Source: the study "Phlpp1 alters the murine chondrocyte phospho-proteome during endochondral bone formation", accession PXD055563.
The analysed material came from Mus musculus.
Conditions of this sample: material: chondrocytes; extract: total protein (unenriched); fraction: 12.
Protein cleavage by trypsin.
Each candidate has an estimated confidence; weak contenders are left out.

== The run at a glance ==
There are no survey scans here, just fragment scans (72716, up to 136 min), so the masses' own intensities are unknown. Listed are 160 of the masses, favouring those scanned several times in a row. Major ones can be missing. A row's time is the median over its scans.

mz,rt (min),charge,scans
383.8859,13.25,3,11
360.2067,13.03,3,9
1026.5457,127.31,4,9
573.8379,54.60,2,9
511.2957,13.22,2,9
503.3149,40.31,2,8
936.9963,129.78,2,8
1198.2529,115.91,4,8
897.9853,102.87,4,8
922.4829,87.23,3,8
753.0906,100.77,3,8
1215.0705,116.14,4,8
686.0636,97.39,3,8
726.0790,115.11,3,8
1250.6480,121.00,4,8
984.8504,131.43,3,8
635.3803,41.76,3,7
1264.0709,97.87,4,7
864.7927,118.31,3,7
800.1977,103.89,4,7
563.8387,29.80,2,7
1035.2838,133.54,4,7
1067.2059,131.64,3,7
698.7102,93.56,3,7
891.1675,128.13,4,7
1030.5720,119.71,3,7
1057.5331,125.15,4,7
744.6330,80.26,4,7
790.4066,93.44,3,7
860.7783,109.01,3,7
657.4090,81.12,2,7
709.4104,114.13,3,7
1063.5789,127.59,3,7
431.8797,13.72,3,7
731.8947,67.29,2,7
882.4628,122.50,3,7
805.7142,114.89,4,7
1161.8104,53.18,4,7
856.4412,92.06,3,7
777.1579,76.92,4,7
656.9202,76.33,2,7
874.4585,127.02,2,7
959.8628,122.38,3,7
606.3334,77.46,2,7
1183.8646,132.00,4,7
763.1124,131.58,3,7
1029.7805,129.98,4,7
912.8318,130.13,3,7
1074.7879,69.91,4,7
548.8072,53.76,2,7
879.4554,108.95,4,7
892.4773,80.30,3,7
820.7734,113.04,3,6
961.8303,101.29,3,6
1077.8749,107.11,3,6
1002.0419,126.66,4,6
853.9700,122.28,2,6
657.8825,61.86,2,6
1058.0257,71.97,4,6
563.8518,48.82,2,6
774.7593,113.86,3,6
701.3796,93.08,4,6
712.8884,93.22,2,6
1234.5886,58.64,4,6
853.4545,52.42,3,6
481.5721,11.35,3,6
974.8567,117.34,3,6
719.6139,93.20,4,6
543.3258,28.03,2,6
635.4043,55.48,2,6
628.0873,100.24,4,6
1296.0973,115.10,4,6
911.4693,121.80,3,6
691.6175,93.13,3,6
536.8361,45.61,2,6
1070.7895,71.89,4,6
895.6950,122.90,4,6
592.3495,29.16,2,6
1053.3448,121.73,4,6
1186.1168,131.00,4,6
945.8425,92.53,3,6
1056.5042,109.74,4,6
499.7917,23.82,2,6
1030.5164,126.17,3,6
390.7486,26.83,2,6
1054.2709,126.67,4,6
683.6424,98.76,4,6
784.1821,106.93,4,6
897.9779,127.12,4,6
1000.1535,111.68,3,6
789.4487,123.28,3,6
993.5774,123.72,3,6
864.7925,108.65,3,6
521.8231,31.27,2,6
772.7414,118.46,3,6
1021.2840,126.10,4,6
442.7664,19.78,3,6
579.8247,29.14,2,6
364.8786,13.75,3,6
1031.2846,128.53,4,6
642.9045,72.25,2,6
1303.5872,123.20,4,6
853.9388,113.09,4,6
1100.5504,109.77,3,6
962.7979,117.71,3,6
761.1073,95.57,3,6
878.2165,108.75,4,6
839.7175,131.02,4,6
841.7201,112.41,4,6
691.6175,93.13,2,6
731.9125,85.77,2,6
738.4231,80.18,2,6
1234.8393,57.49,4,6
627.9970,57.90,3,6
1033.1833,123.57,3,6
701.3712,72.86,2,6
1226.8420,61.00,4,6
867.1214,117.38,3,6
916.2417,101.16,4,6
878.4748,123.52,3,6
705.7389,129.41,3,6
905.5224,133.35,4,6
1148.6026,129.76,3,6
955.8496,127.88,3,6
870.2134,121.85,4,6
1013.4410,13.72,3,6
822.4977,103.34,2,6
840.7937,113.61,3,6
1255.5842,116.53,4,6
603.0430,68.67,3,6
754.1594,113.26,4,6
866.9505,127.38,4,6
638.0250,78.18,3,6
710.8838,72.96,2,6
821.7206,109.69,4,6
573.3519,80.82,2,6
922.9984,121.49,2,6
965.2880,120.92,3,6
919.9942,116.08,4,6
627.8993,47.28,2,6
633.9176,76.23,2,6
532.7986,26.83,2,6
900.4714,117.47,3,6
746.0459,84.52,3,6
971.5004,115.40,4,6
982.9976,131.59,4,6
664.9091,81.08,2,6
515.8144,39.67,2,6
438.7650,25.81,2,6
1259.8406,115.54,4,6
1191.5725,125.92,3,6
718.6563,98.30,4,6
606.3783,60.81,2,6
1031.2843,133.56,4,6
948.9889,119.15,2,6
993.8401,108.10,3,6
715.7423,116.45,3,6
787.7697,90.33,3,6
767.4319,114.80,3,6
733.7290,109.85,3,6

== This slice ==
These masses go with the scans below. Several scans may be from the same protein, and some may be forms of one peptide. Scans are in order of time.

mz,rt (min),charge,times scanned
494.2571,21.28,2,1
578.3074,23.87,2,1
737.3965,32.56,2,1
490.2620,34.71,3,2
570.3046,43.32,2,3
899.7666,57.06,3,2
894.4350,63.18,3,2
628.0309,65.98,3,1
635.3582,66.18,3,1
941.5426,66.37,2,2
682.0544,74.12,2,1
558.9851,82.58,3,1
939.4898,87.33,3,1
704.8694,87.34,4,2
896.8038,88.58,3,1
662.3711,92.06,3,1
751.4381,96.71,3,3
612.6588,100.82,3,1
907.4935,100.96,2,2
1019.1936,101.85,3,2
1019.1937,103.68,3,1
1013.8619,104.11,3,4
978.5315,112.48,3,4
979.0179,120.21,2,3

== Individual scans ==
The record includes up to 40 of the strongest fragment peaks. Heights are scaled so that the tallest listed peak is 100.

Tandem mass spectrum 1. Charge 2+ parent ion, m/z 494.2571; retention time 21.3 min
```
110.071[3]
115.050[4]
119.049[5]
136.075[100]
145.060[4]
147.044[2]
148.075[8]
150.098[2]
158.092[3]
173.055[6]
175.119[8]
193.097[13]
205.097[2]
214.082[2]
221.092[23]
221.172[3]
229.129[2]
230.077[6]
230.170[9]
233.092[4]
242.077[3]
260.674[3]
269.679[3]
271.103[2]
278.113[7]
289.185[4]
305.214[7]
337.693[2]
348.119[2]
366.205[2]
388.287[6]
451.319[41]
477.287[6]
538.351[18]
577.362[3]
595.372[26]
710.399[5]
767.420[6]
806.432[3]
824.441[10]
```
Labelled peaks: 115.050 -> GG internal, 136.075 -> imm(Y), 145.060 -> GS internal, 173.055 -> GD internal, 193.097 -> a2, 221.092 -> b2, 230.077 -> GGD internal, 278.113 -> b3, 305.214 -> whole tag, 451.319 -> y1, 538.351 -> y2, 577.362 -> y3-H2O, 595.372 -> y3, 710.399 -> y4, 767.420 -> y5, 806.432 -> y6-H2O, 824.441 -> y6
Best match: YGGDGSK(tmtpro)
How sure: 99%
Source protein: Collagen alpha-1(XI) chain (Col11a1, Q61245)

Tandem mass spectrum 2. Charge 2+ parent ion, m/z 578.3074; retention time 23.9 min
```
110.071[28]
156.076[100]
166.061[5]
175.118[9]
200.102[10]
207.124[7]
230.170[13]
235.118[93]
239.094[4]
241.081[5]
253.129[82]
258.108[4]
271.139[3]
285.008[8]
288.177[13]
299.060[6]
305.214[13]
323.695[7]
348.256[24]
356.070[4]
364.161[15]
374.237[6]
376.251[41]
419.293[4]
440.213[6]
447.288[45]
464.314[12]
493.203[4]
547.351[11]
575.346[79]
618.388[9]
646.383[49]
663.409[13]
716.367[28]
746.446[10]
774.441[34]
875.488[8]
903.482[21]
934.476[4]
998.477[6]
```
Labelled peaks: 110.071 -> imm(H), 156.076 -> y1, 200.102 -> AQ internal, 235.118 -> y2-H2O, 253.129 -> y2, 258.108 -> QE internal, 271.139 -> AQA internal, 305.214 -> whole tag, 348.256 -> a1, 364.161 -> y3-H2O, 376.251 -> b1, 419.293 -> a2, 447.288 -> b2, 493.203 -> y4-NH3, 547.351 -> a3, 575.346 -> b3, 618.388 -> a4, 646.383 -> b4, 746.446 -> a5, 774.441 -> b5, 875.488 -> a6, 903.482 -> b6
Best match: (tmtpro)-AAQAQEPH
How sure: 99%
Source protein: Collagen alpha-1(XI) chain (Col11a1, Q61245)

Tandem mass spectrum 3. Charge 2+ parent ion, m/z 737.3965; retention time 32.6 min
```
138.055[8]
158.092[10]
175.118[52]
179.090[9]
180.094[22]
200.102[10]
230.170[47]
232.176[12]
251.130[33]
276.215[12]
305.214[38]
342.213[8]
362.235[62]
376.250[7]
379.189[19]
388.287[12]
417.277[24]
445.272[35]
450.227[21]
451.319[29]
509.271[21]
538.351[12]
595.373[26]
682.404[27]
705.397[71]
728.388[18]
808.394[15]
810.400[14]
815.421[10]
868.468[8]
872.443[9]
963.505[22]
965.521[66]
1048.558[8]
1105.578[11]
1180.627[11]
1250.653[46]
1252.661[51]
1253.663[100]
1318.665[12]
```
Labelled peaks: 305.214 -> whole tag, 362.235 -> b1, 445.272 -> b2-CH4SO, 451.319 -> y1, 509.271 -> b2, 538.351 -> y2, 595.373 -> y3, 682.404 -> y4, 705.397 -> parent-CH4SO++, 728.388 -> parent-H2O++, 815.421 -> b6-CH4SO, 868.468 -> y6, 872.443 -> b7-CH4SO, 965.521 -> y7, 1048.558 -> y8-CH4SO
Best match: (tmtpro)-GM(ox)PGESGSK(tmtpro)
How sure: 99%
Source protein: Collagen alpha-1(XI) chain (Col11a1, Q61245)

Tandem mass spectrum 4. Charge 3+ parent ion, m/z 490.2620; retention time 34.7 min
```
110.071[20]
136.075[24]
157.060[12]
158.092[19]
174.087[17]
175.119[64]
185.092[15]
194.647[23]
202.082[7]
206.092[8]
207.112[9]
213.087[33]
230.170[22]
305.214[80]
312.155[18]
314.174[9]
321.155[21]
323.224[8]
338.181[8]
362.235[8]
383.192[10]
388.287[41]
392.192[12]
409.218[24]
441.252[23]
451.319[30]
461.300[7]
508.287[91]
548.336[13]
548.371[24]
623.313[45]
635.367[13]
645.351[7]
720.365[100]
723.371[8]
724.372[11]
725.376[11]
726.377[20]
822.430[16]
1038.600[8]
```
Labelled peaks: 136.075 -> imm(Y), 158.092 -> y1-NH3, 174.087 -> a2, 175.119 -> y1, 185.092 -> DP-CO internal, 202.082 -> b2, 213.087 -> DP internal, 305.214 -> whole tag, 312.155 -> PDV internal, 321.155 -> y2-NH3, 338.181 -> y2, 383.192 -> PDVA internal, 392.192 -> y3-NH3, 409.218 -> y3, 508.287 -> y4, 548.336 -> K(tmtpro)D internal, 623.313 -> y5, 635.367 -> SK(tmtpro)D internal, 720.365 -> y6
Best match: NSK(tmtpro)DPDVAYR
How sure: 99%
Source protein: Collagen alpha-1(XI) chain (Col11a1, Q61245)

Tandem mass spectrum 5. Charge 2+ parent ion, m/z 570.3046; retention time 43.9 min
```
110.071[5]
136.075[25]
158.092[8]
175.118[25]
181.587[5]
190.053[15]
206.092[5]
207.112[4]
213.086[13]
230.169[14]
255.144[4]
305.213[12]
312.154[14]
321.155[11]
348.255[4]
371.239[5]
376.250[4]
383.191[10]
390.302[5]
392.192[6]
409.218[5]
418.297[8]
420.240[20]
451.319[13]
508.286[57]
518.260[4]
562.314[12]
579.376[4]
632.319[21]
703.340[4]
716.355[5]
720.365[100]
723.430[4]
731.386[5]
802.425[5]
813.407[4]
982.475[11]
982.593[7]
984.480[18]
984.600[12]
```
Against scan 4, this peptide measures about 329.17 Da lighter. Shared peaks include scan 4's y1, y3, y4 and y6.
Labelled peaks: 136.075 -> imm(Y), 158.092 -> y1-NH3, 175.118 -> y1, 213.086 -> PD internal, 305.213 -> whole tag, 312.154 -> PDV internal, 321.155 -> y2-NH3, 383.191 -> PDVA internal, 392.192 -> y3-NH3, 409.218 -> y3, 420.240 -> b1, 508.286 -> y4, 632.319 -> b3, 703.340 -> y6-NH3, 720.365 -> y6, 731.386 -> b4, 802.425 -> b5
Best match: (tmtpro)-DPDVAYR
How sure: 98%
Source protein: Collagen alpha-1(XI) chain (Col11a1, Q61245)

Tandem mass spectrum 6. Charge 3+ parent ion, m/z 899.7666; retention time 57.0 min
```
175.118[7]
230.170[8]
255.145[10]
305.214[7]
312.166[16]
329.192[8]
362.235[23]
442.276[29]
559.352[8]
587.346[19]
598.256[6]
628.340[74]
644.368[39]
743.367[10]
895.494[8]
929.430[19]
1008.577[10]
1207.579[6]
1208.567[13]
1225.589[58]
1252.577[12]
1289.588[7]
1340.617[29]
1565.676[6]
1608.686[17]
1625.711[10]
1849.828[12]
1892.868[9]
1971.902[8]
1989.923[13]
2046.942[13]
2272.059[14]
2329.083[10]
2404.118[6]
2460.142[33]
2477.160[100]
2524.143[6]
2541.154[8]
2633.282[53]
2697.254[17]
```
Labelled peaks: 175.118 -> y1, 255.145 -> y2-NH3, 305.214 -> whole tag, 312.166 -> y3-NH3, 329.192 -> y3, 362.235 -> b1, 442.276 -> y4, 559.352 -> a3, 587.346 -> b3, 628.340 -> y6, 644.368 -> b4, 743.367 -> y7, 895.494 -> b7, 929.430 -> y9, 1008.577 -> b8, 1225.589 -> y12-CH4SO, 1289.588 -> y12, 1340.617 -> y13-CH4SO, 1625.711 -> y16-CH4SO, 1892.868 -> y19-CH4SO, 1989.923 -> y20-CH4SO, 2046.942 -> y21-CH4SO, 2272.059 -> y23-CH4SO
Best match: (tmtpro)-GPQGPPGLP(ox)GDDGM(ox)RGEDGEIGPR
How sure: 70%
Source protein: Collagen alpha-1(XI) chain (Col11a1, Q61245), if the peptide is right

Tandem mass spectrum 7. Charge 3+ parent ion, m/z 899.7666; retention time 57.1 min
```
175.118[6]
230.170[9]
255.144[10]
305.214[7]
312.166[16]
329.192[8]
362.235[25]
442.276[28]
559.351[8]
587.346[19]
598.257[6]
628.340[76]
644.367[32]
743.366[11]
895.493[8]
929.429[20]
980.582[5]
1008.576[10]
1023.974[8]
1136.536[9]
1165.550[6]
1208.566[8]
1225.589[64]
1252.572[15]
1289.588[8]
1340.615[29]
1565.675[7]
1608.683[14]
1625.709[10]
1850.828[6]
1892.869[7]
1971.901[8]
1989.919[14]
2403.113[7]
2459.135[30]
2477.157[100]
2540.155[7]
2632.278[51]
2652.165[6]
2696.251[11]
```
Labelled peaks: 175.118 -> y1, 255.144 -> y2-NH3, 305.214 -> whole tag, 312.166 -> y3-NH3, 329.192 -> y3, 362.235 -> b1, 442.276 -> y4, 559.351 -> a3, 587.346 -> b3, 628.340 -> y6, 644.367 -> b4, 743.366 -> y7, 895.493 -> b7, 929.429 -> y9, 980.582 -> a8, 1008.576 -> b8, 1225.589 -> y12-CH4SO, 1289.588 -> y12, 1340.615 -> y13-CH4SO, 1625.709 -> y16-CH4SO, 1892.869 -> y19-CH4SO, 1989.919 -> y20-CH4SO
Best match: (tmtpro)-GPQGPPGLP(ox)GDDGM(ox)RGEDGEIGPR
How sure: 70%
Source protein: Collagen alpha-1(XI) chain (Col11a1, Q61245), if the peptide is right

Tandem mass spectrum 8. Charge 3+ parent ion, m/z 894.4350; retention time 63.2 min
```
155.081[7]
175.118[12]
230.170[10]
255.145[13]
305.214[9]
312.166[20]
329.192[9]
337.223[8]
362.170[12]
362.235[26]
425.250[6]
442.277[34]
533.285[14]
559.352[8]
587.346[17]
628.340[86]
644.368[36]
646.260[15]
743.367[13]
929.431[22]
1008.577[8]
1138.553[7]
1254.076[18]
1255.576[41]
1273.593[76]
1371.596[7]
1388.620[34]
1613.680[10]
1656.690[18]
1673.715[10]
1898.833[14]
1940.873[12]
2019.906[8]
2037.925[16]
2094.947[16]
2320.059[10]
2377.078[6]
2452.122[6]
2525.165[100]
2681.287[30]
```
Labelled peaks: 155.081 -> GP internal, 175.118 -> y1, 255.145 -> y2-NH3, 305.214 -> whole tag, 312.166 -> y3-NH3, 329.192 -> y3, 362.235 -> b1, 425.250 -> y4-NH3, 442.277 -> y4, 559.352 -> a3, 587.346 -> b3, 628.340 -> y6, 644.368 -> b4, 743.367 -> y7, 929.431 -> y9, 1008.577 -> b8, 1255.576 -> y12-H2O, 1273.593 -> y12, 1371.596 -> y13-NH3, 1388.620 -> y13, 1656.690 -> y16-NH3, 1673.715 -> y16, 1940.873 -> y19, 2019.906 -> y20-H2O, 2037.925 -> y20, 2094.947 -> y21, 2320.059 -> y23, 2681.287 -> parent
Best match: (tmtpro)-GPQGPPGLP(ox)GDDGMRGEDGEIGPR
How sure: 90%
Next best: (tmtpro)-GPQGPPGLPGDDGM(ox)RGEDGEIGPR (10%)
Too few site-determining ions to place the modification firmly.
Source protein: Collagen alpha-1(XI) chain (Col11a1, Q61245)

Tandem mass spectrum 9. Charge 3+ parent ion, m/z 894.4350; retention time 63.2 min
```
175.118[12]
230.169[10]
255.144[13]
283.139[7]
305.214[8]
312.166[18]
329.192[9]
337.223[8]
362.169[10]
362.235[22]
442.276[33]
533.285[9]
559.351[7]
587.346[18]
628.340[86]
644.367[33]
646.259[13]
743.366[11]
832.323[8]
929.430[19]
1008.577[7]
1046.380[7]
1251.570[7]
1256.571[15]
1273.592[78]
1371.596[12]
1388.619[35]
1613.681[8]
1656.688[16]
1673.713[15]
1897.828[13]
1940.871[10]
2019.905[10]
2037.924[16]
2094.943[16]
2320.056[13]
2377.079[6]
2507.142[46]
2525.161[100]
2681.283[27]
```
The same precursor as scan 8 and at about the same time. Recurring here: scan 8's y9, y12, y13, y16, y19, y20, y21 and y23.
Labelled peaks: 175.118 -> y1, 255.144 -> y2-NH3, 283.139 -> PQG internal, 305.214 -> whole tag, 312.166 -> y3-NH3, 329.192 -> y3, 362.235 -> b1, 442.276 -> y4, 559.351 -> a3, 587.346 -> b3, 628.340 -> y6, 644.367 -> b4, 743.366 -> y7, 929.430 -> y9, 1008.577 -> b8, 1256.571 -> y12-NH3, 1273.592 -> y12, 1371.596 -> y13-NH3, 1388.619 -> y13, 1656.688 -> y16-NH3, 1673.713 -> y16, 1940.871 -> y19, 2019.905 -> y20-H2O, 2037.924 -> y20, 2094.943 -> y21, 2320.056 -> y23, 2681.283 -> parent
Best match: (tmtpro)-GPQGPPGLP(ox)GDDGMRGEDGEIGPR
How sure: 95%
Source protein: Collagen alpha-1(XI) chain (Col11a1, Q61245)

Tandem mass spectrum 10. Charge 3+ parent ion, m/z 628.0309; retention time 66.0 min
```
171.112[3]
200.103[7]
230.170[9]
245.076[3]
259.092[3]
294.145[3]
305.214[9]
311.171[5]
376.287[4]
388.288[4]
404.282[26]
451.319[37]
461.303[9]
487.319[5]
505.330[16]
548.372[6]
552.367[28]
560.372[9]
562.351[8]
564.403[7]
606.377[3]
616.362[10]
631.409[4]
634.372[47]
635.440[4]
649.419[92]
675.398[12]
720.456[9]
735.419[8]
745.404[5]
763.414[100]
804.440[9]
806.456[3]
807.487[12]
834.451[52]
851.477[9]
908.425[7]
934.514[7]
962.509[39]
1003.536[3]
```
Labelled peaks: 200.103 -> AQ internal, 259.092 -> EE internal, 305.214 -> whole tag, 376.287 -> a1, 404.282 -> b1, 451.319 -> y1, 487.319 -> b2-H2O, 505.330 -> b2, 552.367 -> y2, 606.377 -> a3, 616.362 -> b3-H2O, 631.409 -> y3-H2O, 634.372 -> b3, 649.419 -> y3, 720.456 -> y4, 735.419 -> a4, 745.404 -> b4-H2O, 763.414 -> b4, 806.456 -> a5, 807.487 -> y5, 834.451 -> b5, 934.514 -> a6, 962.509 -> b6
Best match: (tmtpro)-VTEEAQISAPTK(tmtpro)
How sure: 99%
Source protein: Collagen alpha-1(XI) chain (Col11a1, Q61245)

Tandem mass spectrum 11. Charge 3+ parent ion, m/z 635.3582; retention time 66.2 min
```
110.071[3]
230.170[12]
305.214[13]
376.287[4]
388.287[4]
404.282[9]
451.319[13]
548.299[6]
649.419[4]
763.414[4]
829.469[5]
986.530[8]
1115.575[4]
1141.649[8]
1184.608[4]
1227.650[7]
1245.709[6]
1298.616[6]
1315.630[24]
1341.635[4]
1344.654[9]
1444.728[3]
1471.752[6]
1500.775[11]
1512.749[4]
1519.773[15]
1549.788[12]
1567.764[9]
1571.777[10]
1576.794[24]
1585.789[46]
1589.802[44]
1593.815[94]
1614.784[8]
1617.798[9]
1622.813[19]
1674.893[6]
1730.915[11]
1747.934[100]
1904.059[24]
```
Labelled peaks: no assignments
Best match: no reliable match

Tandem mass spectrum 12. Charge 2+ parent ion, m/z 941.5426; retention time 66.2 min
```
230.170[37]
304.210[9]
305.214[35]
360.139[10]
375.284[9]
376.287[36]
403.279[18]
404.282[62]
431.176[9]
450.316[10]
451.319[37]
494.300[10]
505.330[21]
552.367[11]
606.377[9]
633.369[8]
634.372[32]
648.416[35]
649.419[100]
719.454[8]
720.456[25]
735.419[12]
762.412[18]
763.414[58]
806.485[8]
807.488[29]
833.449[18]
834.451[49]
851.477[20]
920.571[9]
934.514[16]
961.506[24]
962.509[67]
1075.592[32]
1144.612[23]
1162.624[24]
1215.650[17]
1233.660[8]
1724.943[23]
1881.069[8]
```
Same neutral mass as scan 10, at another charge and at about the same time. Recurring here: scan 10's b4, b5, b6, y1, y2, y3, y4 and y5.
Labelled peaks: 305.214 -> whole tag, 360.139 -> TEE internal, 376.287 -> a1, 404.282 -> b1, 431.176 -> TEEA internal, 451.319 -> y1, 505.330 -> b2, 552.367 -> y2, 606.377 -> a3, 634.372 -> b3, 649.419 -> y3, 720.456 -> y4, 735.419 -> a4, 763.414 -> b4, 807.488 -> y5, 834.451 -> b5, 920.571 -> y6, 934.514 -> a6, 962.509 -> b6, 1075.592 -> b7, 1144.612 -> b8-H2O, 1162.624 -> b8, 1215.650 -> b9-H2O, 1233.660 -> b9
Best match: (tmtpro)-VTEEAQISAPTK(tmtpro)
How sure: 99%
Source protein: Collagen alpha-1(XI) chain (Col11a1, Q61245)

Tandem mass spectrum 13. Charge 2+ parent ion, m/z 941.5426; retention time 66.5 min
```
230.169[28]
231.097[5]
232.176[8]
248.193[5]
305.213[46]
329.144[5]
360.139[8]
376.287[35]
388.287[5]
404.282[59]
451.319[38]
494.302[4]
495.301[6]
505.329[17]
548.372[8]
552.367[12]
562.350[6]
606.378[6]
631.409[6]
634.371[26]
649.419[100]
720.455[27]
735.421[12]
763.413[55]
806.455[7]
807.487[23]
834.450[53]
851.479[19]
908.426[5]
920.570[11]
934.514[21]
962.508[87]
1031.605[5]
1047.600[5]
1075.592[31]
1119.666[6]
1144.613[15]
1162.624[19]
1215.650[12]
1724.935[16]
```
The same precursor as scan 12 and at about the same time. Recurring here: that scan's b7, b8, y1, y2, y3, y4, y5 and y6.
Labelled peaks: 231.097 -> TE internal, 305.213 -> whole tag, 329.144 -> EAQ internal, 360.139 -> TEE internal, 376.287 -> a1, 404.282 -> b1, 451.319 -> y1, 505.329 -> b2, 552.367 -> y2, 606.378 -> a3, 631.409 -> y3-H2O, 634.371 -> b3, 649.419 -> y3, 720.455 -> y4, 735.421 -> a4, 763.413 -> b4, 806.455 -> a5, 807.487 -> y5, 834.450 -> b5, 920.570 -> y6, 934.514 -> a6, 962.508 -> b6, 1031.605 -> y7-NH3, 1047.600 -> a7, 1075.592 -> b7, 1119.666 -> y8, 1144.613 -> b8-H2O, 1162.624 -> b8, 1215.650 -> b9-H2O
Best match: (tmtpro)-VTEEAQISAPTK(tmtpro)
How sure: 99%
Source protein: Collagen alpha-1(XI) chain (Col11a1, Q61245)

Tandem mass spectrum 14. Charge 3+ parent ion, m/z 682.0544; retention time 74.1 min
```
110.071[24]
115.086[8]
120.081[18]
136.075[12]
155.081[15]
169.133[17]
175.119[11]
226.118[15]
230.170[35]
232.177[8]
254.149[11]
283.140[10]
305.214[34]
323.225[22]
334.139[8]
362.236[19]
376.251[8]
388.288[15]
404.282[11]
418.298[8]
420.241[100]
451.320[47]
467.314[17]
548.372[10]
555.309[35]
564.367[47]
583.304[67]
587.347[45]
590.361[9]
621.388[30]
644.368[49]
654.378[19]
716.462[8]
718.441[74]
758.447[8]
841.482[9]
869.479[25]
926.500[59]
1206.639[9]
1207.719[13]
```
Labelled peaks: 120.081 -> imm(F), 155.081 -> GP internal, 226.118 -> PQ internal, 254.149 -> GPV internal, 283.140 -> PQG internal, 305.214 -> whole tag, 362.236 -> b1, 451.320 -> y1, 564.367 -> y2, 587.347 -> b3, 621.388 -> y3, 644.368 -> b4, 718.441 -> y4, 841.482 -> a6, 869.479 -> b6, 926.500 -> b7
Best match: (tmtpro)-GPQGPQGPVGFPGP(ox)K(tmtpro)
How sure: 70%
Source protein: Collagen alpha-1(XI) chain (Col11a1, Q61245), if the peptide is right

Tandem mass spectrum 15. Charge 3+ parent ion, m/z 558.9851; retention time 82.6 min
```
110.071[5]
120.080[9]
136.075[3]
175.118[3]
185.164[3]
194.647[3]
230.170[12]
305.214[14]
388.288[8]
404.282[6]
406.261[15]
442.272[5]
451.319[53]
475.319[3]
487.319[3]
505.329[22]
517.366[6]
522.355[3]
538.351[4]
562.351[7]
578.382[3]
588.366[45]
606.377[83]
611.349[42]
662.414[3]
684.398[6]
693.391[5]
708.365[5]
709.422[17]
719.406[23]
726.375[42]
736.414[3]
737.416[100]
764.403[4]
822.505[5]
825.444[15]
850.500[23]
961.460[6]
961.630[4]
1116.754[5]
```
Labelled peaks: 305.214 -> whole tag, 406.261 -> b1, 451.319 -> y1, 487.319 -> b2-H2O, 505.329 -> b2, 578.382 -> a3, 588.366 -> b3-H2O, 606.377 -> b3, 611.349 -> y2, 708.365 -> y3-H2O, 709.422 -> a4, 719.406 -> b4-H2O, 726.375 -> y3, 737.416 -> b4, 822.505 -> a5, 825.444 -> y4, 850.500 -> b5
Best match: (tmtpro)-TVTMIVDC(cam)K(tmtpro)
How sure: 99%
Source protein: Collagen alpha-1(XI) chain (Col11a1, Q61245)

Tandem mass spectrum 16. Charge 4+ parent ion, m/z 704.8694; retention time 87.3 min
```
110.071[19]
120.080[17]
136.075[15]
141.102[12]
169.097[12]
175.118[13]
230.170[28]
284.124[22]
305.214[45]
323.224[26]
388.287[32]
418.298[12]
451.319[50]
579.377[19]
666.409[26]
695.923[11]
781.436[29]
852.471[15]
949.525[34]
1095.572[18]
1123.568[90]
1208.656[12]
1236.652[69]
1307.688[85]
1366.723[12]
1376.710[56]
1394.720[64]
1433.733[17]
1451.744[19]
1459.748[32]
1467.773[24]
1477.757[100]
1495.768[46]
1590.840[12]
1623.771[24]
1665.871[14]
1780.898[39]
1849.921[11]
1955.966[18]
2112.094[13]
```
Labelled peaks: 120.080 -> imm(F), 141.102 -> PA-CO internal, 169.097 -> PA internal, 284.124 -> PAD internal, 305.214 -> whole tag, 579.377 -> y2, 666.409 -> y3, 781.436 -> y4, 852.471 -> y5, 949.525 -> y6, 1095.572 -> a7, 1123.568 -> b7, 1208.656 -> a8, 1236.652 -> b8, 1307.688 -> b9, 1366.723 -> a10, 1376.710 -> b10-H2O, 1394.720 -> b10, 1467.773 -> a11, 1477.757 -> b11-H2O, 1495.768 -> b11, 1590.840 -> b12-H2O, 1665.871 -> b13, 1780.898 -> b14, 1849.921 -> b15-H2O
Best match: (tmtpro)-DRPSFSEIASTLGDSPADSK(tmtpro)Q
How sure: 99%
Source protein: Inactive tyrosine-protein kinase 7 (Ptk7, Q8BKG3)

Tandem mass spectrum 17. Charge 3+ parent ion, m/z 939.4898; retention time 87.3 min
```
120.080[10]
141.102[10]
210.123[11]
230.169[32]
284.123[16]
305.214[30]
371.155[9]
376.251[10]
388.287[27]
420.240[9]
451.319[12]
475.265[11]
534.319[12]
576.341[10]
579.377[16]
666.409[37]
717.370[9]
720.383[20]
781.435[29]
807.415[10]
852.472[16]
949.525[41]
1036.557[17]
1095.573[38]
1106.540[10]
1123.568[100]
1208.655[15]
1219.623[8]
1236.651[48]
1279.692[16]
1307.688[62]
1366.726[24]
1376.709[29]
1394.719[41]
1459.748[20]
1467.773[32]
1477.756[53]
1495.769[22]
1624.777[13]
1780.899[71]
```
Same neutral mass as scan 16, at another charge and at about the same time. The peaks in common include scan 16's b10, b11, b14, y2, y3, y4, y5 and y6.
Labelled peaks: 120.080 -> imm(F), 284.123 -> PAD internal, 305.214 -> whole tag, 371.155 -> DSPA internal, 420.240 -> b1, 475.265 -> y6++, 576.341 -> b2, 579.377 -> y2, 666.409 -> y3, 781.435 -> y4, 852.472 -> y5, 949.525 -> y6, 1036.557 -> y7, 1095.573 -> a7, 1106.540 -> b7-NH3, 1123.568 -> b7, 1208.655 -> a8, 1219.623 -> b8-NH3, 1236.651 -> b8, 1279.692 -> a9, 1307.688 -> b9, 1366.726 -> a10, 1376.709 -> b10-H2O, 1394.719 -> b10, 1467.773 -> a11, 1477.756 -> b11-H2O, 1495.769 -> b11, 1780.899 -> b14
Best match: (tmtpro)-DRPSFSEIASTLGDSPADSK(tmtpro)Q
How sure: 99%
Source protein: Inactive tyrosine-protein kinase 7 (Ptk7, Q8BKG3)

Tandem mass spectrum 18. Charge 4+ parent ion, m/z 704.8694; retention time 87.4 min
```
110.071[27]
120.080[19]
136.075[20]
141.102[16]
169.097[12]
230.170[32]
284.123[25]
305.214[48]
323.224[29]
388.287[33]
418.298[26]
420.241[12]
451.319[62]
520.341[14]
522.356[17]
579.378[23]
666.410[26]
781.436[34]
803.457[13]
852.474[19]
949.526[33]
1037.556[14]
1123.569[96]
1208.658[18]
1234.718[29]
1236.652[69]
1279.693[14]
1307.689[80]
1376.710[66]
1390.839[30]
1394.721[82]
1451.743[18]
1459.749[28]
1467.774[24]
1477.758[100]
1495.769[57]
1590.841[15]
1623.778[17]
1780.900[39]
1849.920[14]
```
Same precursor as scan 16 and at about the same time. The peaks in common include that scan's b10, b11, b14, y2, y3, y4, y5 and y6.
Labelled peaks: 120.080 -> imm(F), 141.102 -> PA-CO internal, 169.097 -> PA internal, 284.123 -> PAD internal, 305.214 -> whole tag, 420.241 -> b1, 520.341 -> SK(tmtpro) internal, 579.378 -> y2, 666.410 -> y3, 781.436 -> y4, 803.457 -> PADSK(tmtpro) internal, 852.474 -> y5, 949.526 -> y6, 1123.569 -> b7, 1208.658 -> a8, 1236.652 -> b8, 1279.693 -> a9, 1307.689 -> b9, 1376.710 -> b10-H2O, 1394.721 -> b10, 1467.774 -> a11, 1477.758 -> b11-H2O, 1495.769 -> b11, 1590.841 -> b12-H2O, 1780.900 -> b14, 1849.920 -> b15-H2O
Best match: (tmtpro)-DRPSFSEIASTLGDSPADSK(tmtpro)Q
How sure: 99%
Source protein: Inactive tyrosine-protein kinase 7 (Ptk7, Q8BKG3)

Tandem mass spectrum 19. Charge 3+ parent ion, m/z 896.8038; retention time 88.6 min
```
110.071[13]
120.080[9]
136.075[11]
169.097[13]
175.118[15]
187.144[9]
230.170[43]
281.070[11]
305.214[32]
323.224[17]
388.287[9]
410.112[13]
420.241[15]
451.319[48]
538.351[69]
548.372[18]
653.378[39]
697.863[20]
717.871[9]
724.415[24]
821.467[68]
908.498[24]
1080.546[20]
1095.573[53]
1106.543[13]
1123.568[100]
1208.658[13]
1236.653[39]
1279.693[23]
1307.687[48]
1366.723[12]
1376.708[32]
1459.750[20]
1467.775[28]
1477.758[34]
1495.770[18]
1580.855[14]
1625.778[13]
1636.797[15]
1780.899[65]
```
Compared with scan 17, the neutral mass is about 128.06 Da lighter. Shared peaks include that scan's b1, b7, b8, b9, b11 and b14. Moved by the same mass: that scan's y2 to 451.319 (y1 here), y3 to 538.351 (y2 here), y4 to 653.378 (y3 here), y5 to 724.415 (y4 here), y6 to 821.467 (y5 here).
Labelled peaks: 120.080 -> imm(F), 169.097 -> PA internal, 305.214 -> whole tag, 420.241 -> b1, 451.319 -> y1, 538.351 -> y2, 653.378 -> y3, 697.863 -> b10++, 717.871 -> y12-H2O++, 724.415 -> y4, 821.467 -> y5, 908.498 -> y6, 1080.546 -> y8, 1095.573 -> a7, 1106.543 -> b7-NH3, 1123.568 -> b7, 1208.658 -> a8, 1236.653 -> b8, 1279.693 -> a9, 1307.687 -> b9, 1376.708 -> b10-H2O, 1467.775 -> a11, 1477.758 -> b11-H2O, 1495.770 -> b11, 1780.899 -> b14
Best match: (tmtpro)-DRPSFSEIASTLGDSPADSK(tmtpro)
How sure: 99%
Source protein: Inactive tyrosine-protein kinase 7 (Ptk7, Q8BKG3)

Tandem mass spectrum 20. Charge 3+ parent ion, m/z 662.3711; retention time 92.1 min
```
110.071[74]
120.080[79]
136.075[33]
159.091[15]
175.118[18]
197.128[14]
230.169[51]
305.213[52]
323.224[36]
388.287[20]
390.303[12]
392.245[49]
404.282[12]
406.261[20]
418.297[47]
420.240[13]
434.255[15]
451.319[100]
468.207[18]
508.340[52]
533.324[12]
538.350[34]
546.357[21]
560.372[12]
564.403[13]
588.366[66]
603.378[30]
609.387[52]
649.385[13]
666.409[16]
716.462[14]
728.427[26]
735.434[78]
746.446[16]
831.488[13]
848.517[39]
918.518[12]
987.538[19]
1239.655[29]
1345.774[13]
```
Labelled peaks: 110.071 -> imm(H), 120.080 -> imm(F), 197.128 -> PV internal, 305.213 -> whole tag, 392.245 -> b1, 451.319 -> y1, 508.340 -> y2, 560.372 -> a3, 588.366 -> b3, 609.387 -> y3, 735.434 -> b4, 746.446 -> y4, 848.517 -> b5, 1239.655 -> b8
Best match: (tmtpro)-SPVFLFEDHTGK(tmtpro)
How sure: 99%
Source protein: Collagen alpha-1(XI) chain (Col11a1, Q61245)

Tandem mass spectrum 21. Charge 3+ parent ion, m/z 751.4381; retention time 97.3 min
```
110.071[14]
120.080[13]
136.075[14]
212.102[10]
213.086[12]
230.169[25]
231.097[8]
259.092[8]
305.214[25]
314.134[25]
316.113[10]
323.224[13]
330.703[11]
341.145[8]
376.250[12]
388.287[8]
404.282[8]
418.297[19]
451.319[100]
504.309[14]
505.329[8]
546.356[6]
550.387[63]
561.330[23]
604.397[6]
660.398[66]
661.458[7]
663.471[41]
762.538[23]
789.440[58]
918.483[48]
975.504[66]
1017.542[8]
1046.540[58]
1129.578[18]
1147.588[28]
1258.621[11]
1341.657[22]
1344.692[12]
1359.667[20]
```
Labelled peaks: 213.086 -> TE-H2O internal, 231.097 -> TE internal, 259.092 -> EE internal, 305.214 -> whole tag, 316.113 -> EEG internal, 376.250 -> b1, 451.319 -> y1, 504.309 -> b2, 550.387 -> y2, 561.330 -> b3, 660.398 -> b4, 663.471 -> y3, 762.538 -> y4, 789.440 -> b5, 918.483 -> b6, 975.504 -> b7, 1046.540 -> b8, 1129.578 -> b9-H2O, 1147.588 -> b9, 1258.621 -> b10-H2O, 1359.667 -> b11-H2O
Best match: (tmtpro)-AQGVEEGATETLVLVK(tmtpro)
How sure: 99%
Source protein: Inactive tyrosine-protein kinase 7 (Ptk7, Q8BKG3)

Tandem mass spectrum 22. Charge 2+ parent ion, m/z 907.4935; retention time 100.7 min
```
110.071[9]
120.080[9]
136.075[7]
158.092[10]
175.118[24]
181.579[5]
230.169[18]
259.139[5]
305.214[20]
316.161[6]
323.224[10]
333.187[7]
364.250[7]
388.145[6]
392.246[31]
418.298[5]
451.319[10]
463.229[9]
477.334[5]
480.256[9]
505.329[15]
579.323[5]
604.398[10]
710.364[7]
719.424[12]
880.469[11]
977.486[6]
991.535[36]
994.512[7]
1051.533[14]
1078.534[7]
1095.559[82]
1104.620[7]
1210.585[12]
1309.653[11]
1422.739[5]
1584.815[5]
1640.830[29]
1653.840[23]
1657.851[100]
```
Labelled peaks: 120.080 -> imm(F), 158.092 -> y1-NH3, 175.118 -> y1, 259.139 -> y2-NH3, 305.214 -> whole tag, 316.161 -> y3-NH3, 333.187 -> y3, 364.250 -> a1, 388.145 -> DTNG internal, 392.246 -> b1, 463.229 -> y4-NH3, 477.334 -> a2, 480.256 -> y4, 505.329 -> b2, 579.323 -> y5, 604.398 -> b3, 710.364 -> y6, 719.424 -> b4, 880.469 -> y8, 977.486 -> y9-NH3, 991.535 -> b7, 994.512 -> y9, 1078.534 -> y10-NH3, 1095.559 -> y10, 1104.620 -> b8, 1210.585 -> y11, 1309.653 -> y12, 1422.739 -> y13
Best match: (tmtpro)-SIVDTNGIMVFGTR
How sure: 99%
Source protein: Collagen alpha-1(XI) chain (Col11a1, Q61245)

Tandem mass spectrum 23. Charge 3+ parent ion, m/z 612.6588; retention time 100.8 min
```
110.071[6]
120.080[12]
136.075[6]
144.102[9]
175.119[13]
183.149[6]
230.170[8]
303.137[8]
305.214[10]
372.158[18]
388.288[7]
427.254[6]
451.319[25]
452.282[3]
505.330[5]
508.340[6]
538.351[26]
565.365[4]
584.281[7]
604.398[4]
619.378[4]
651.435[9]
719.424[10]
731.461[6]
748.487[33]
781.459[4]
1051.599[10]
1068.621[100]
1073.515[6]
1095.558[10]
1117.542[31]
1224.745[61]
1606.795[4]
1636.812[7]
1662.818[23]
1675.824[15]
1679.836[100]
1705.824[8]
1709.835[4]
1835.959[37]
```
Labelled peaks: 120.080 -> imm(F), 175.119 -> y1, 305.214 -> whole tag, 505.330 -> b2, 604.398 -> b3, 1095.558 -> y10, 1835.959 -> parent
Best match: (tmtpro)-SIVDTNGIMVFGTR plus a sodium ion in place of a proton (+21.982 Da), site not determined
How sure: 30%
Source protein: Collagen alpha-1(XI) chain (Col11a1, Q61245), if the peptide is right

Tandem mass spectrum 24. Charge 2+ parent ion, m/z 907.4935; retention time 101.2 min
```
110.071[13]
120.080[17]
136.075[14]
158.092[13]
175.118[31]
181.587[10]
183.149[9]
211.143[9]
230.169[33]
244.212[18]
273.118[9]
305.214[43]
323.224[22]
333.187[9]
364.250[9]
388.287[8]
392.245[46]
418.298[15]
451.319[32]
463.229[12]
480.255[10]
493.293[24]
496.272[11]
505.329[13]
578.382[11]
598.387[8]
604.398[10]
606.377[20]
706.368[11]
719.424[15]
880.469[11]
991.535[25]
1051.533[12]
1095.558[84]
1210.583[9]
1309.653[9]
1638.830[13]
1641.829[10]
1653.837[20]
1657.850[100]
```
The same precursor as scan 22. Shared peaks include scan 22's b7, y1, y3, y4, y8, y10, y11 and y12.
Labelled peaks: 120.080 -> imm(F), 158.092 -> y1-NH3, 175.118 -> y1, 273.118 -> TNG internal, 305.214 -> whole tag, 333.187 -> y3, 364.250 -> a1, 392.245 -> b1, 463.229 -> y4-NH3, 480.255 -> y4, 505.329 -> b2, 604.398 -> b3, 719.424 -> b4, 880.469 -> y8, 991.535 -> b7, 1095.558 -> y10, 1210.583 -> y11, 1309.653 -> y12
Best match: (tmtpro)-SIVDTNGIMVFGTR
How sure: 99%
Source protein: Collagen alpha-1(XI) chain (Col11a1, Q61245)

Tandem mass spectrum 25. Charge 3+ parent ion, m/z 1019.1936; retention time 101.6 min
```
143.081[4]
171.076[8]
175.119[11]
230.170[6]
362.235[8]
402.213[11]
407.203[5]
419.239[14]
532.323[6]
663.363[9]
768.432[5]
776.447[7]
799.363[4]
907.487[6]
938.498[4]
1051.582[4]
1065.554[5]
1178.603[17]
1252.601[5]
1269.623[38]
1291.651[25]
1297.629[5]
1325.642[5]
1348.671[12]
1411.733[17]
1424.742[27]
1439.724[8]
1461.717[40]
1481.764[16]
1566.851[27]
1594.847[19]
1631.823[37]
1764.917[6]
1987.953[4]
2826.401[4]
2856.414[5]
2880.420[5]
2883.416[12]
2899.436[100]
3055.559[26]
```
Labelled peaks: 143.081 -> P(ox)G-CO internal, 171.076 -> P(ox)G internal, 175.119 -> y1, 362.235 -> b1, 402.213 -> y3-NH3, 419.239 -> y3, 532.323 -> y4, 663.363 -> y5, 768.432 -> b5-NH3, 776.447 -> y6, 907.487 -> y7, 938.498 -> b7-NH3, 1051.582 -> b8-NH3, 1065.554 -> y9, 1178.603 -> y10, 1291.651 -> y11, 1348.671 -> y12, 1424.742 -> b12, 1461.717 -> y13, 1481.764 -> b13, 1566.851 -> a14, 1594.847 -> b14, 1631.823 -> y15, 1764.917 -> b16, 1987.953 -> y19, 3055.559 -> parent
Best match: (tmtpro)-GPP(ox)GRP(ox)GLP(ox)GADGLP(ox)GP(ox)P(ox)GTMLMLPFR
How sure: 70%
Source protein: Collagen alpha-1(XI) chain (Col11a1, Q61245) (or a close relative), if the peptide is right

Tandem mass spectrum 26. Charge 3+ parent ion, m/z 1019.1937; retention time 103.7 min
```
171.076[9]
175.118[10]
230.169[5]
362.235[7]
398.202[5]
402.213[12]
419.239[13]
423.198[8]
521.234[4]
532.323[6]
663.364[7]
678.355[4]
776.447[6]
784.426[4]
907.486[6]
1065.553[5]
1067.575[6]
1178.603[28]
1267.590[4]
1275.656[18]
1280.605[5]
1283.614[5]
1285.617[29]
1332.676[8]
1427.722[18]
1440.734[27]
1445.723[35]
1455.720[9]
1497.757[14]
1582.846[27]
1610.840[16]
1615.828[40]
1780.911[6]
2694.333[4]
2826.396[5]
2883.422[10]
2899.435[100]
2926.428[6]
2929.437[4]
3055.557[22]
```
Labelled peaks: 171.076 -> P(ox)G internal, 175.118 -> y1, 362.235 -> b1, 402.213 -> y3-NH3, 419.239 -> y3, 532.323 -> y4, 663.364 -> y5, 776.447 -> y6, 784.426 -> b5-NH3, 907.486 -> y7, 1065.553 -> y9, 1067.575 -> b8-NH3, 1178.603 -> y10, 1275.656 -> y11, 1332.676 -> y12, 1427.722 -> y13-H2O, 1440.734 -> b12, 1445.723 -> y13, 1497.757 -> b13, 1582.846 -> a14, 1610.840 -> b14, 1615.828 -> y15, 1780.911 -> b16, 2694.333 -> y26, 3055.557 -> parent
Best match: (tmtpro)-GP(ox)P(ox)GRP(ox)GLP(ox)GADGLP(ox)GPP(ox)GTMLMLPFR
How sure: 70%
Source protein: Collagen alpha-1(XI) chain (Col11a1, Q61245) (or a close relative), if the peptide is right

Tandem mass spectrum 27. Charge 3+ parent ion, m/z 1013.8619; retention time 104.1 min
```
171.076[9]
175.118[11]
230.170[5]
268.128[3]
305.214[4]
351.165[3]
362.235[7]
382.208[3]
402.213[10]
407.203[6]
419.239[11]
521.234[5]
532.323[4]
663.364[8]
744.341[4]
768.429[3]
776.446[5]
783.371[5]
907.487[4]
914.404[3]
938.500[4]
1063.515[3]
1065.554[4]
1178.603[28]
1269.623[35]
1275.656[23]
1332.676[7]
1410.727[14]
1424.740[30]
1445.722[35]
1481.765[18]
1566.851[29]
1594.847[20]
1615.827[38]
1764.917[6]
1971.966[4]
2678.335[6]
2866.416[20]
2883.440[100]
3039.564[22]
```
Labelled peaks: 171.076 -> P(ox)G internal, 175.118 -> y1, 268.128 -> PP(ox)G internal, 305.214 -> whole tag, 362.235 -> b1, 402.213 -> y3-NH3, 419.239 -> y3, 532.323 -> y4, 663.364 -> y5, 768.429 -> b5-NH3, 776.446 -> y6, 907.487 -> y7, 938.500 -> b7-NH3, 1065.554 -> y9, 1178.603 -> y10, 1275.656 -> y11, 1332.676 -> y12, 1424.740 -> b12, 1445.722 -> y13, 1481.765 -> b13, 1566.851 -> a14, 1594.847 -> b14, 1615.827 -> y15, 1764.917 -> b16, 1971.966 -> y19, 2678.335 -> y26, 3039.564 -> parent
Best match: (tmtpro)-GPP(ox)GRP(ox)GLP(ox)GADGLP(ox)GPP(ox)GTMLMLPFR
How sure: 70%
Source protein: Collagen alpha-1(XI) chain (Col11a1, Q61245) (or a close relative), if the peptide is right

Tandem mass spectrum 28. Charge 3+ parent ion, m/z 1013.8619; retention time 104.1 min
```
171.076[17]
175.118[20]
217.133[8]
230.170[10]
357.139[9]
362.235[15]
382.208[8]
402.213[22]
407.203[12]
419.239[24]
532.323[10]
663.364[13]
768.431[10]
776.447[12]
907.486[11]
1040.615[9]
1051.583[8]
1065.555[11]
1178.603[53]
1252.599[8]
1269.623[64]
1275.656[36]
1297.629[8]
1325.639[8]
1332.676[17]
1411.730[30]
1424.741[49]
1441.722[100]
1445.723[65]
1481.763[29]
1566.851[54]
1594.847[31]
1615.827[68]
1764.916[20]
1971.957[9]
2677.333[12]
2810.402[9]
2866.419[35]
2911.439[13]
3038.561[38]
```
Labelled peaks: 171.076 -> P(ox)G internal, 175.118 -> y1, 357.139 -> P(ox)GAD internal, 362.235 -> b1, 402.213 -> y3-NH3, 419.239 -> y3, 532.323 -> y4, 663.364 -> y5, 768.431 -> b5-NH3, 776.447 -> y6, 907.486 -> y7, 1051.583 -> b8-NH3, 1065.555 -> y9, 1178.603 -> y10, 1275.656 -> y11, 1332.676 -> y12, 1424.741 -> b12, 1445.723 -> y13, 1481.763 -> b13, 1566.851 -> a14, 1594.847 -> b14, 1615.827 -> y15, 1764.916 -> b16, 1971.957 -> y19
Best match: (tmtpro)-GPP(ox)GRP(ox)GLP(ox)GADGLP(ox)GPP(ox)GTMLMLPFR
How sure: 70%
Source protein: Collagen alpha-1(XI) chain (Col11a1, Q61245) (or a close relative), if the peptide is right

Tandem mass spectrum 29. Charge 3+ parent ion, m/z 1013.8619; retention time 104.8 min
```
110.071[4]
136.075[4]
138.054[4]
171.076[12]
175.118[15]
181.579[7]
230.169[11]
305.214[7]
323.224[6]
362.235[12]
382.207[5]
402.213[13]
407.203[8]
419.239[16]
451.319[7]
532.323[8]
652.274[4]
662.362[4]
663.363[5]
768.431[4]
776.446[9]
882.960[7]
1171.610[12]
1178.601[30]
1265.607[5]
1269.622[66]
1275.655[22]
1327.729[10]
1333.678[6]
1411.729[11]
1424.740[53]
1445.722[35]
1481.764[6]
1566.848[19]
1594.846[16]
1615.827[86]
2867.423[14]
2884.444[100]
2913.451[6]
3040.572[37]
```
Labelled peaks: 171.076 -> P(ox)G internal, 175.118 -> y1, 305.214 -> whole tag, 362.235 -> b1, 402.213 -> y3-NH3, 419.239 -> y3, 532.323 -> y4, 663.363 -> y5, 768.431 -> b5-NH3, 776.446 -> y6, 882.960 -> b16++, 1178.601 -> y10, 1275.655 -> y11, 1424.740 -> b12, 1445.722 -> y13, 1481.764 -> b13, 1566.848 -> a14, 1594.846 -> b14, 1615.827 -> y15
Best match: (tmtpro)-GPP(ox)GRP(ox)GLP(ox)GADGLP(ox)GPPGTM(ox)LMLPFR
How sure: 35%
Source protein: Collagen alpha-1(XI) chain (Col11a1, Q61245) (or a close relative), if the peptide is right

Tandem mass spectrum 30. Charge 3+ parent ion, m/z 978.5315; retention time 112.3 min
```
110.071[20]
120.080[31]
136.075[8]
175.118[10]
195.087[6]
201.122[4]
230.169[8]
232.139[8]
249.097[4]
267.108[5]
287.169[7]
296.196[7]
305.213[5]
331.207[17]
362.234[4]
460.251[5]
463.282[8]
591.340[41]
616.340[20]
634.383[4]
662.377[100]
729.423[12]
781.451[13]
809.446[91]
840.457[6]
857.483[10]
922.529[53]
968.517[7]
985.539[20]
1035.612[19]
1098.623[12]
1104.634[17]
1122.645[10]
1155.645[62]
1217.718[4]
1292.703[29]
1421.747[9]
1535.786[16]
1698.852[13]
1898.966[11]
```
Labelled peaks: 110.071 -> imm(H), 120.080 -> imm(F), 136.075 -> imm(Y), 175.118 -> y1, 195.087 -> HG internal, 201.122 -> LS internal, 232.139 -> y2, 249.097 -> EH-H2O internal, 267.108 -> EH internal, 305.213 -> whole tag, 331.207 -> y3, 362.234 -> b1, 460.251 -> y4, 463.282 -> b2, 591.340 -> b3, 616.340 -> y6, 634.383 -> a4, 662.377 -> b4, 729.423 -> y7, 781.451 -> a5, 809.446 -> b5, 840.457 -> y8-NH3, 857.483 -> y8, 922.529 -> b6, 968.517 -> y9-NH3, 985.539 -> y9, 1035.612 -> b7, 1098.623 -> y10, 1104.634 -> b8-H2O, 1122.645 -> b8, 1155.645 -> y11, 1217.718 -> b9-H2O, 1292.703 -> y12, 1421.747 -> y13, 1535.786 -> y14, 1698.852 -> y15, 1898.966 -> y17
Best match: (tmtpro)-GTQAFLLSLYNEHGIQQLGVEVGR
How sure: 99%
Source protein: Collagen alpha-1(XI) chain (Col11a1, Q61245)

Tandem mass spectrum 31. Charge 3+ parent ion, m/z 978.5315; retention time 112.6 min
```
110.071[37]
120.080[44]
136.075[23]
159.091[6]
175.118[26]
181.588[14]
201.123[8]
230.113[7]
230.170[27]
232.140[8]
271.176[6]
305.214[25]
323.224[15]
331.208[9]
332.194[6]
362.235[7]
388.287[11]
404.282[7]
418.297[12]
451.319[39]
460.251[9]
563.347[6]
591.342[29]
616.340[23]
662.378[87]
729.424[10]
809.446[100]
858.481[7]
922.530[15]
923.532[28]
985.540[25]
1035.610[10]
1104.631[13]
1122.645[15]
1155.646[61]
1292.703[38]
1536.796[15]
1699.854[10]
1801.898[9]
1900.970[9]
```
The same precursor as scan 30 and at about the same time. Recurring here: scan 30's y2, y3, y4, y6, y7, y9, y11 and y12.
Labelled peaks: 110.071 -> imm(H), 120.080 -> imm(F), 136.075 -> imm(Y), 175.118 -> y1, 201.123 -> LS internal, 230.113 -> TQ internal, 232.140 -> y2, 305.214 -> whole tag, 331.208 -> y3, 332.194 -> AFL internal, 362.235 -> b1, 460.251 -> y4, 563.347 -> a3, 591.342 -> b3, 616.340 -> y6, 662.378 -> b4, 729.424 -> y7, 809.446 -> b5, 922.530 -> b6, 985.540 -> y9, 1035.610 -> b7, 1104.631 -> b8-H2O, 1122.645 -> b8, 1155.646 -> y11, 1292.703 -> y12
Best match: (tmtpro)-GTQAFLLSLYNEHGIQQLGVEVGR
How sure: 99%
Source protein: Collagen alpha-1(XI) chain (Col11a1, Q61245)

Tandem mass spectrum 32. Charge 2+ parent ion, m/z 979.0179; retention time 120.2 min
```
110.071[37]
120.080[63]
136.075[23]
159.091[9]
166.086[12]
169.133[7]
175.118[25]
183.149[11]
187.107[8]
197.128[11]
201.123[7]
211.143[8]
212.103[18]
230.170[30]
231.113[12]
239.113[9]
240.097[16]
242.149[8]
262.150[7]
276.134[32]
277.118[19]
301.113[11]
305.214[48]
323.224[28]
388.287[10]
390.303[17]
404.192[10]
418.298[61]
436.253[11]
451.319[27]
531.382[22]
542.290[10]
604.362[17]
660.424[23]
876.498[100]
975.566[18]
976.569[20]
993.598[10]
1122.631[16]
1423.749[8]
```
Labelled peaks: 120.080 -> imm(F), 166.086 -> y1, 242.149 -> IQ internal, 276.134 -> y2-H2O, 277.118 -> y2-NH3, 301.113 -> QGD internal, 305.214 -> whole tag, 390.303 -> a1, 404.192 -> y3-H2O, 418.298 -> b1, 531.382 -> b2, 660.424 -> b3, 876.498 -> b5, 975.566 -> b6, 976.569 -> b6 isotope, 1122.631 -> b7
Best match: (tmtpro)-ILETDVFQGDIQQF
How sure: 99%
Source protein: Collagen alpha-1(XI) chain (Col11a1, Q61245)

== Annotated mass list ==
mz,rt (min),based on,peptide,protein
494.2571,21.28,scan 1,YGGDGSK(tmtpro),Col11a1
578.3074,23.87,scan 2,(tmtpro)-AAQAQEPH,Col11a1
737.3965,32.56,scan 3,(tmtpro)-GM(ox)PGESGSK(tmtpro),Col11a1
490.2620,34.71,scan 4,NSK(tmtpro)DPDVAYR,Col11a1
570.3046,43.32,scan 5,(tmtpro)-DPDVAYR,Col11a1
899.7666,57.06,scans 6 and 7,(tmtpro)-GPQGPPGLP(ox)GDDGM(ox)RGEDGEIGPR (uncertain),"Col11a1, if the peptide is right"
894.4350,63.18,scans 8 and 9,(tmtpro)-GPQGPPGLP(ox)GDDGMRGEDGEIGPR,Col11a1
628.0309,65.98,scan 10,(tmtpro)-VTEEAQISAPTK(tmtpro),Col11a1
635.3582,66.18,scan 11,unknown,-
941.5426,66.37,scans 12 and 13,(tmtpro)-VTEEAQISAPTK(tmtpro),Col11a1
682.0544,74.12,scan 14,(tmtpro)-GPQGPQGPVGFPGP(ox)K(tmtpro) (uncertain),"Col11a1, if the peptide is right"
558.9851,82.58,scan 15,(tmtpro)-TVTMIVDC(cam)K(tmtpro),Col11a1
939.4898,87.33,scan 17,(tmtpro)-DRPSFSEIASTLGDSPADSK(tmtpro)Q,Ptk7
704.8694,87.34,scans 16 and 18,(tmtpro)-DRPSFSEIASTLGDSPADSK(tmtpro)Q,Ptk7
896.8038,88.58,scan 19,(tmtpro)-DRPSFSEIASTLGDSPADSK(tmtpro),Ptk7
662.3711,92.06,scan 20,(tmtpro)-SPVFLFEDHTGK(tmtpro),Col11a1
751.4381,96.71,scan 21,(tmtpro)-AQGVEEGATETLVLVK(tmtpro),Ptk7
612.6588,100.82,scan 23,"(tmtpro)-SIVDTNGIMVFGTR plus a sodium ion in place of a proton (+21.982 Da), site not determined (only a guess)","Col11a1, if the peptide is right"
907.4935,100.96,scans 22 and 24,(tmtpro)-SIVDTNGIMVFGTR,Col11a1
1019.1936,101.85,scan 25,(tmtpro)-GPP(ox)GRP(ox)GLP(ox)GADGLP(ox)GP(ox)P(ox)GTMLMLPFR (uncertain),"Col11a1 (or a close relative), if the peptide is right"
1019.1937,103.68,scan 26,(tmtpro)-GP(ox)P(ox)GRP(ox)GLP(ox)GADGLP(ox)GPP(ox)GTMLMLPFR (uncertain),"Col11a1 (or a close relative), if the peptide is right"
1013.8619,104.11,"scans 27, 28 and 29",(tmtpro)-GPP(ox)GRP(ox)GLP(ox)GADGLP(ox)GPP(ox)GTMLMLPFR (uncertain),"Col11a1 (or a close relative), if the peptide is right"
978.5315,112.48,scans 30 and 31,(tmtpro)-GTQAFLLSLYNEHGIQQLGVEVGR,Col11a1
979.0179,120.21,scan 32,(tmtpro)-ILETDVFQGDIQQF,Col11a1

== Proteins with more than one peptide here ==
- Scans 1, 2, 3, 4, 5, 8, 9, 10, 12, 13, 15, 20, 22, 24, 30, 31 and 32: 12 peptides of Collagen alpha-1(XI) chain (Col11a1, Q61245). These scans cover residues 65-86, 109-144, 174-182, 195-222, 248-255, 497-503, 587-595 and 617-640 of its 1804 residues. Scans 6, 7, 14, 23, 25, 26, 27, 28 and 29 may belong here too.
- Scans 16, 17, 18, 19 and 21: 3 peptides of Inactive tyrosine-protein kinase 7 (Ptk7, Q8BKG3). These scans cover residues 807-822 and 1042-1062 of its 1062 residues.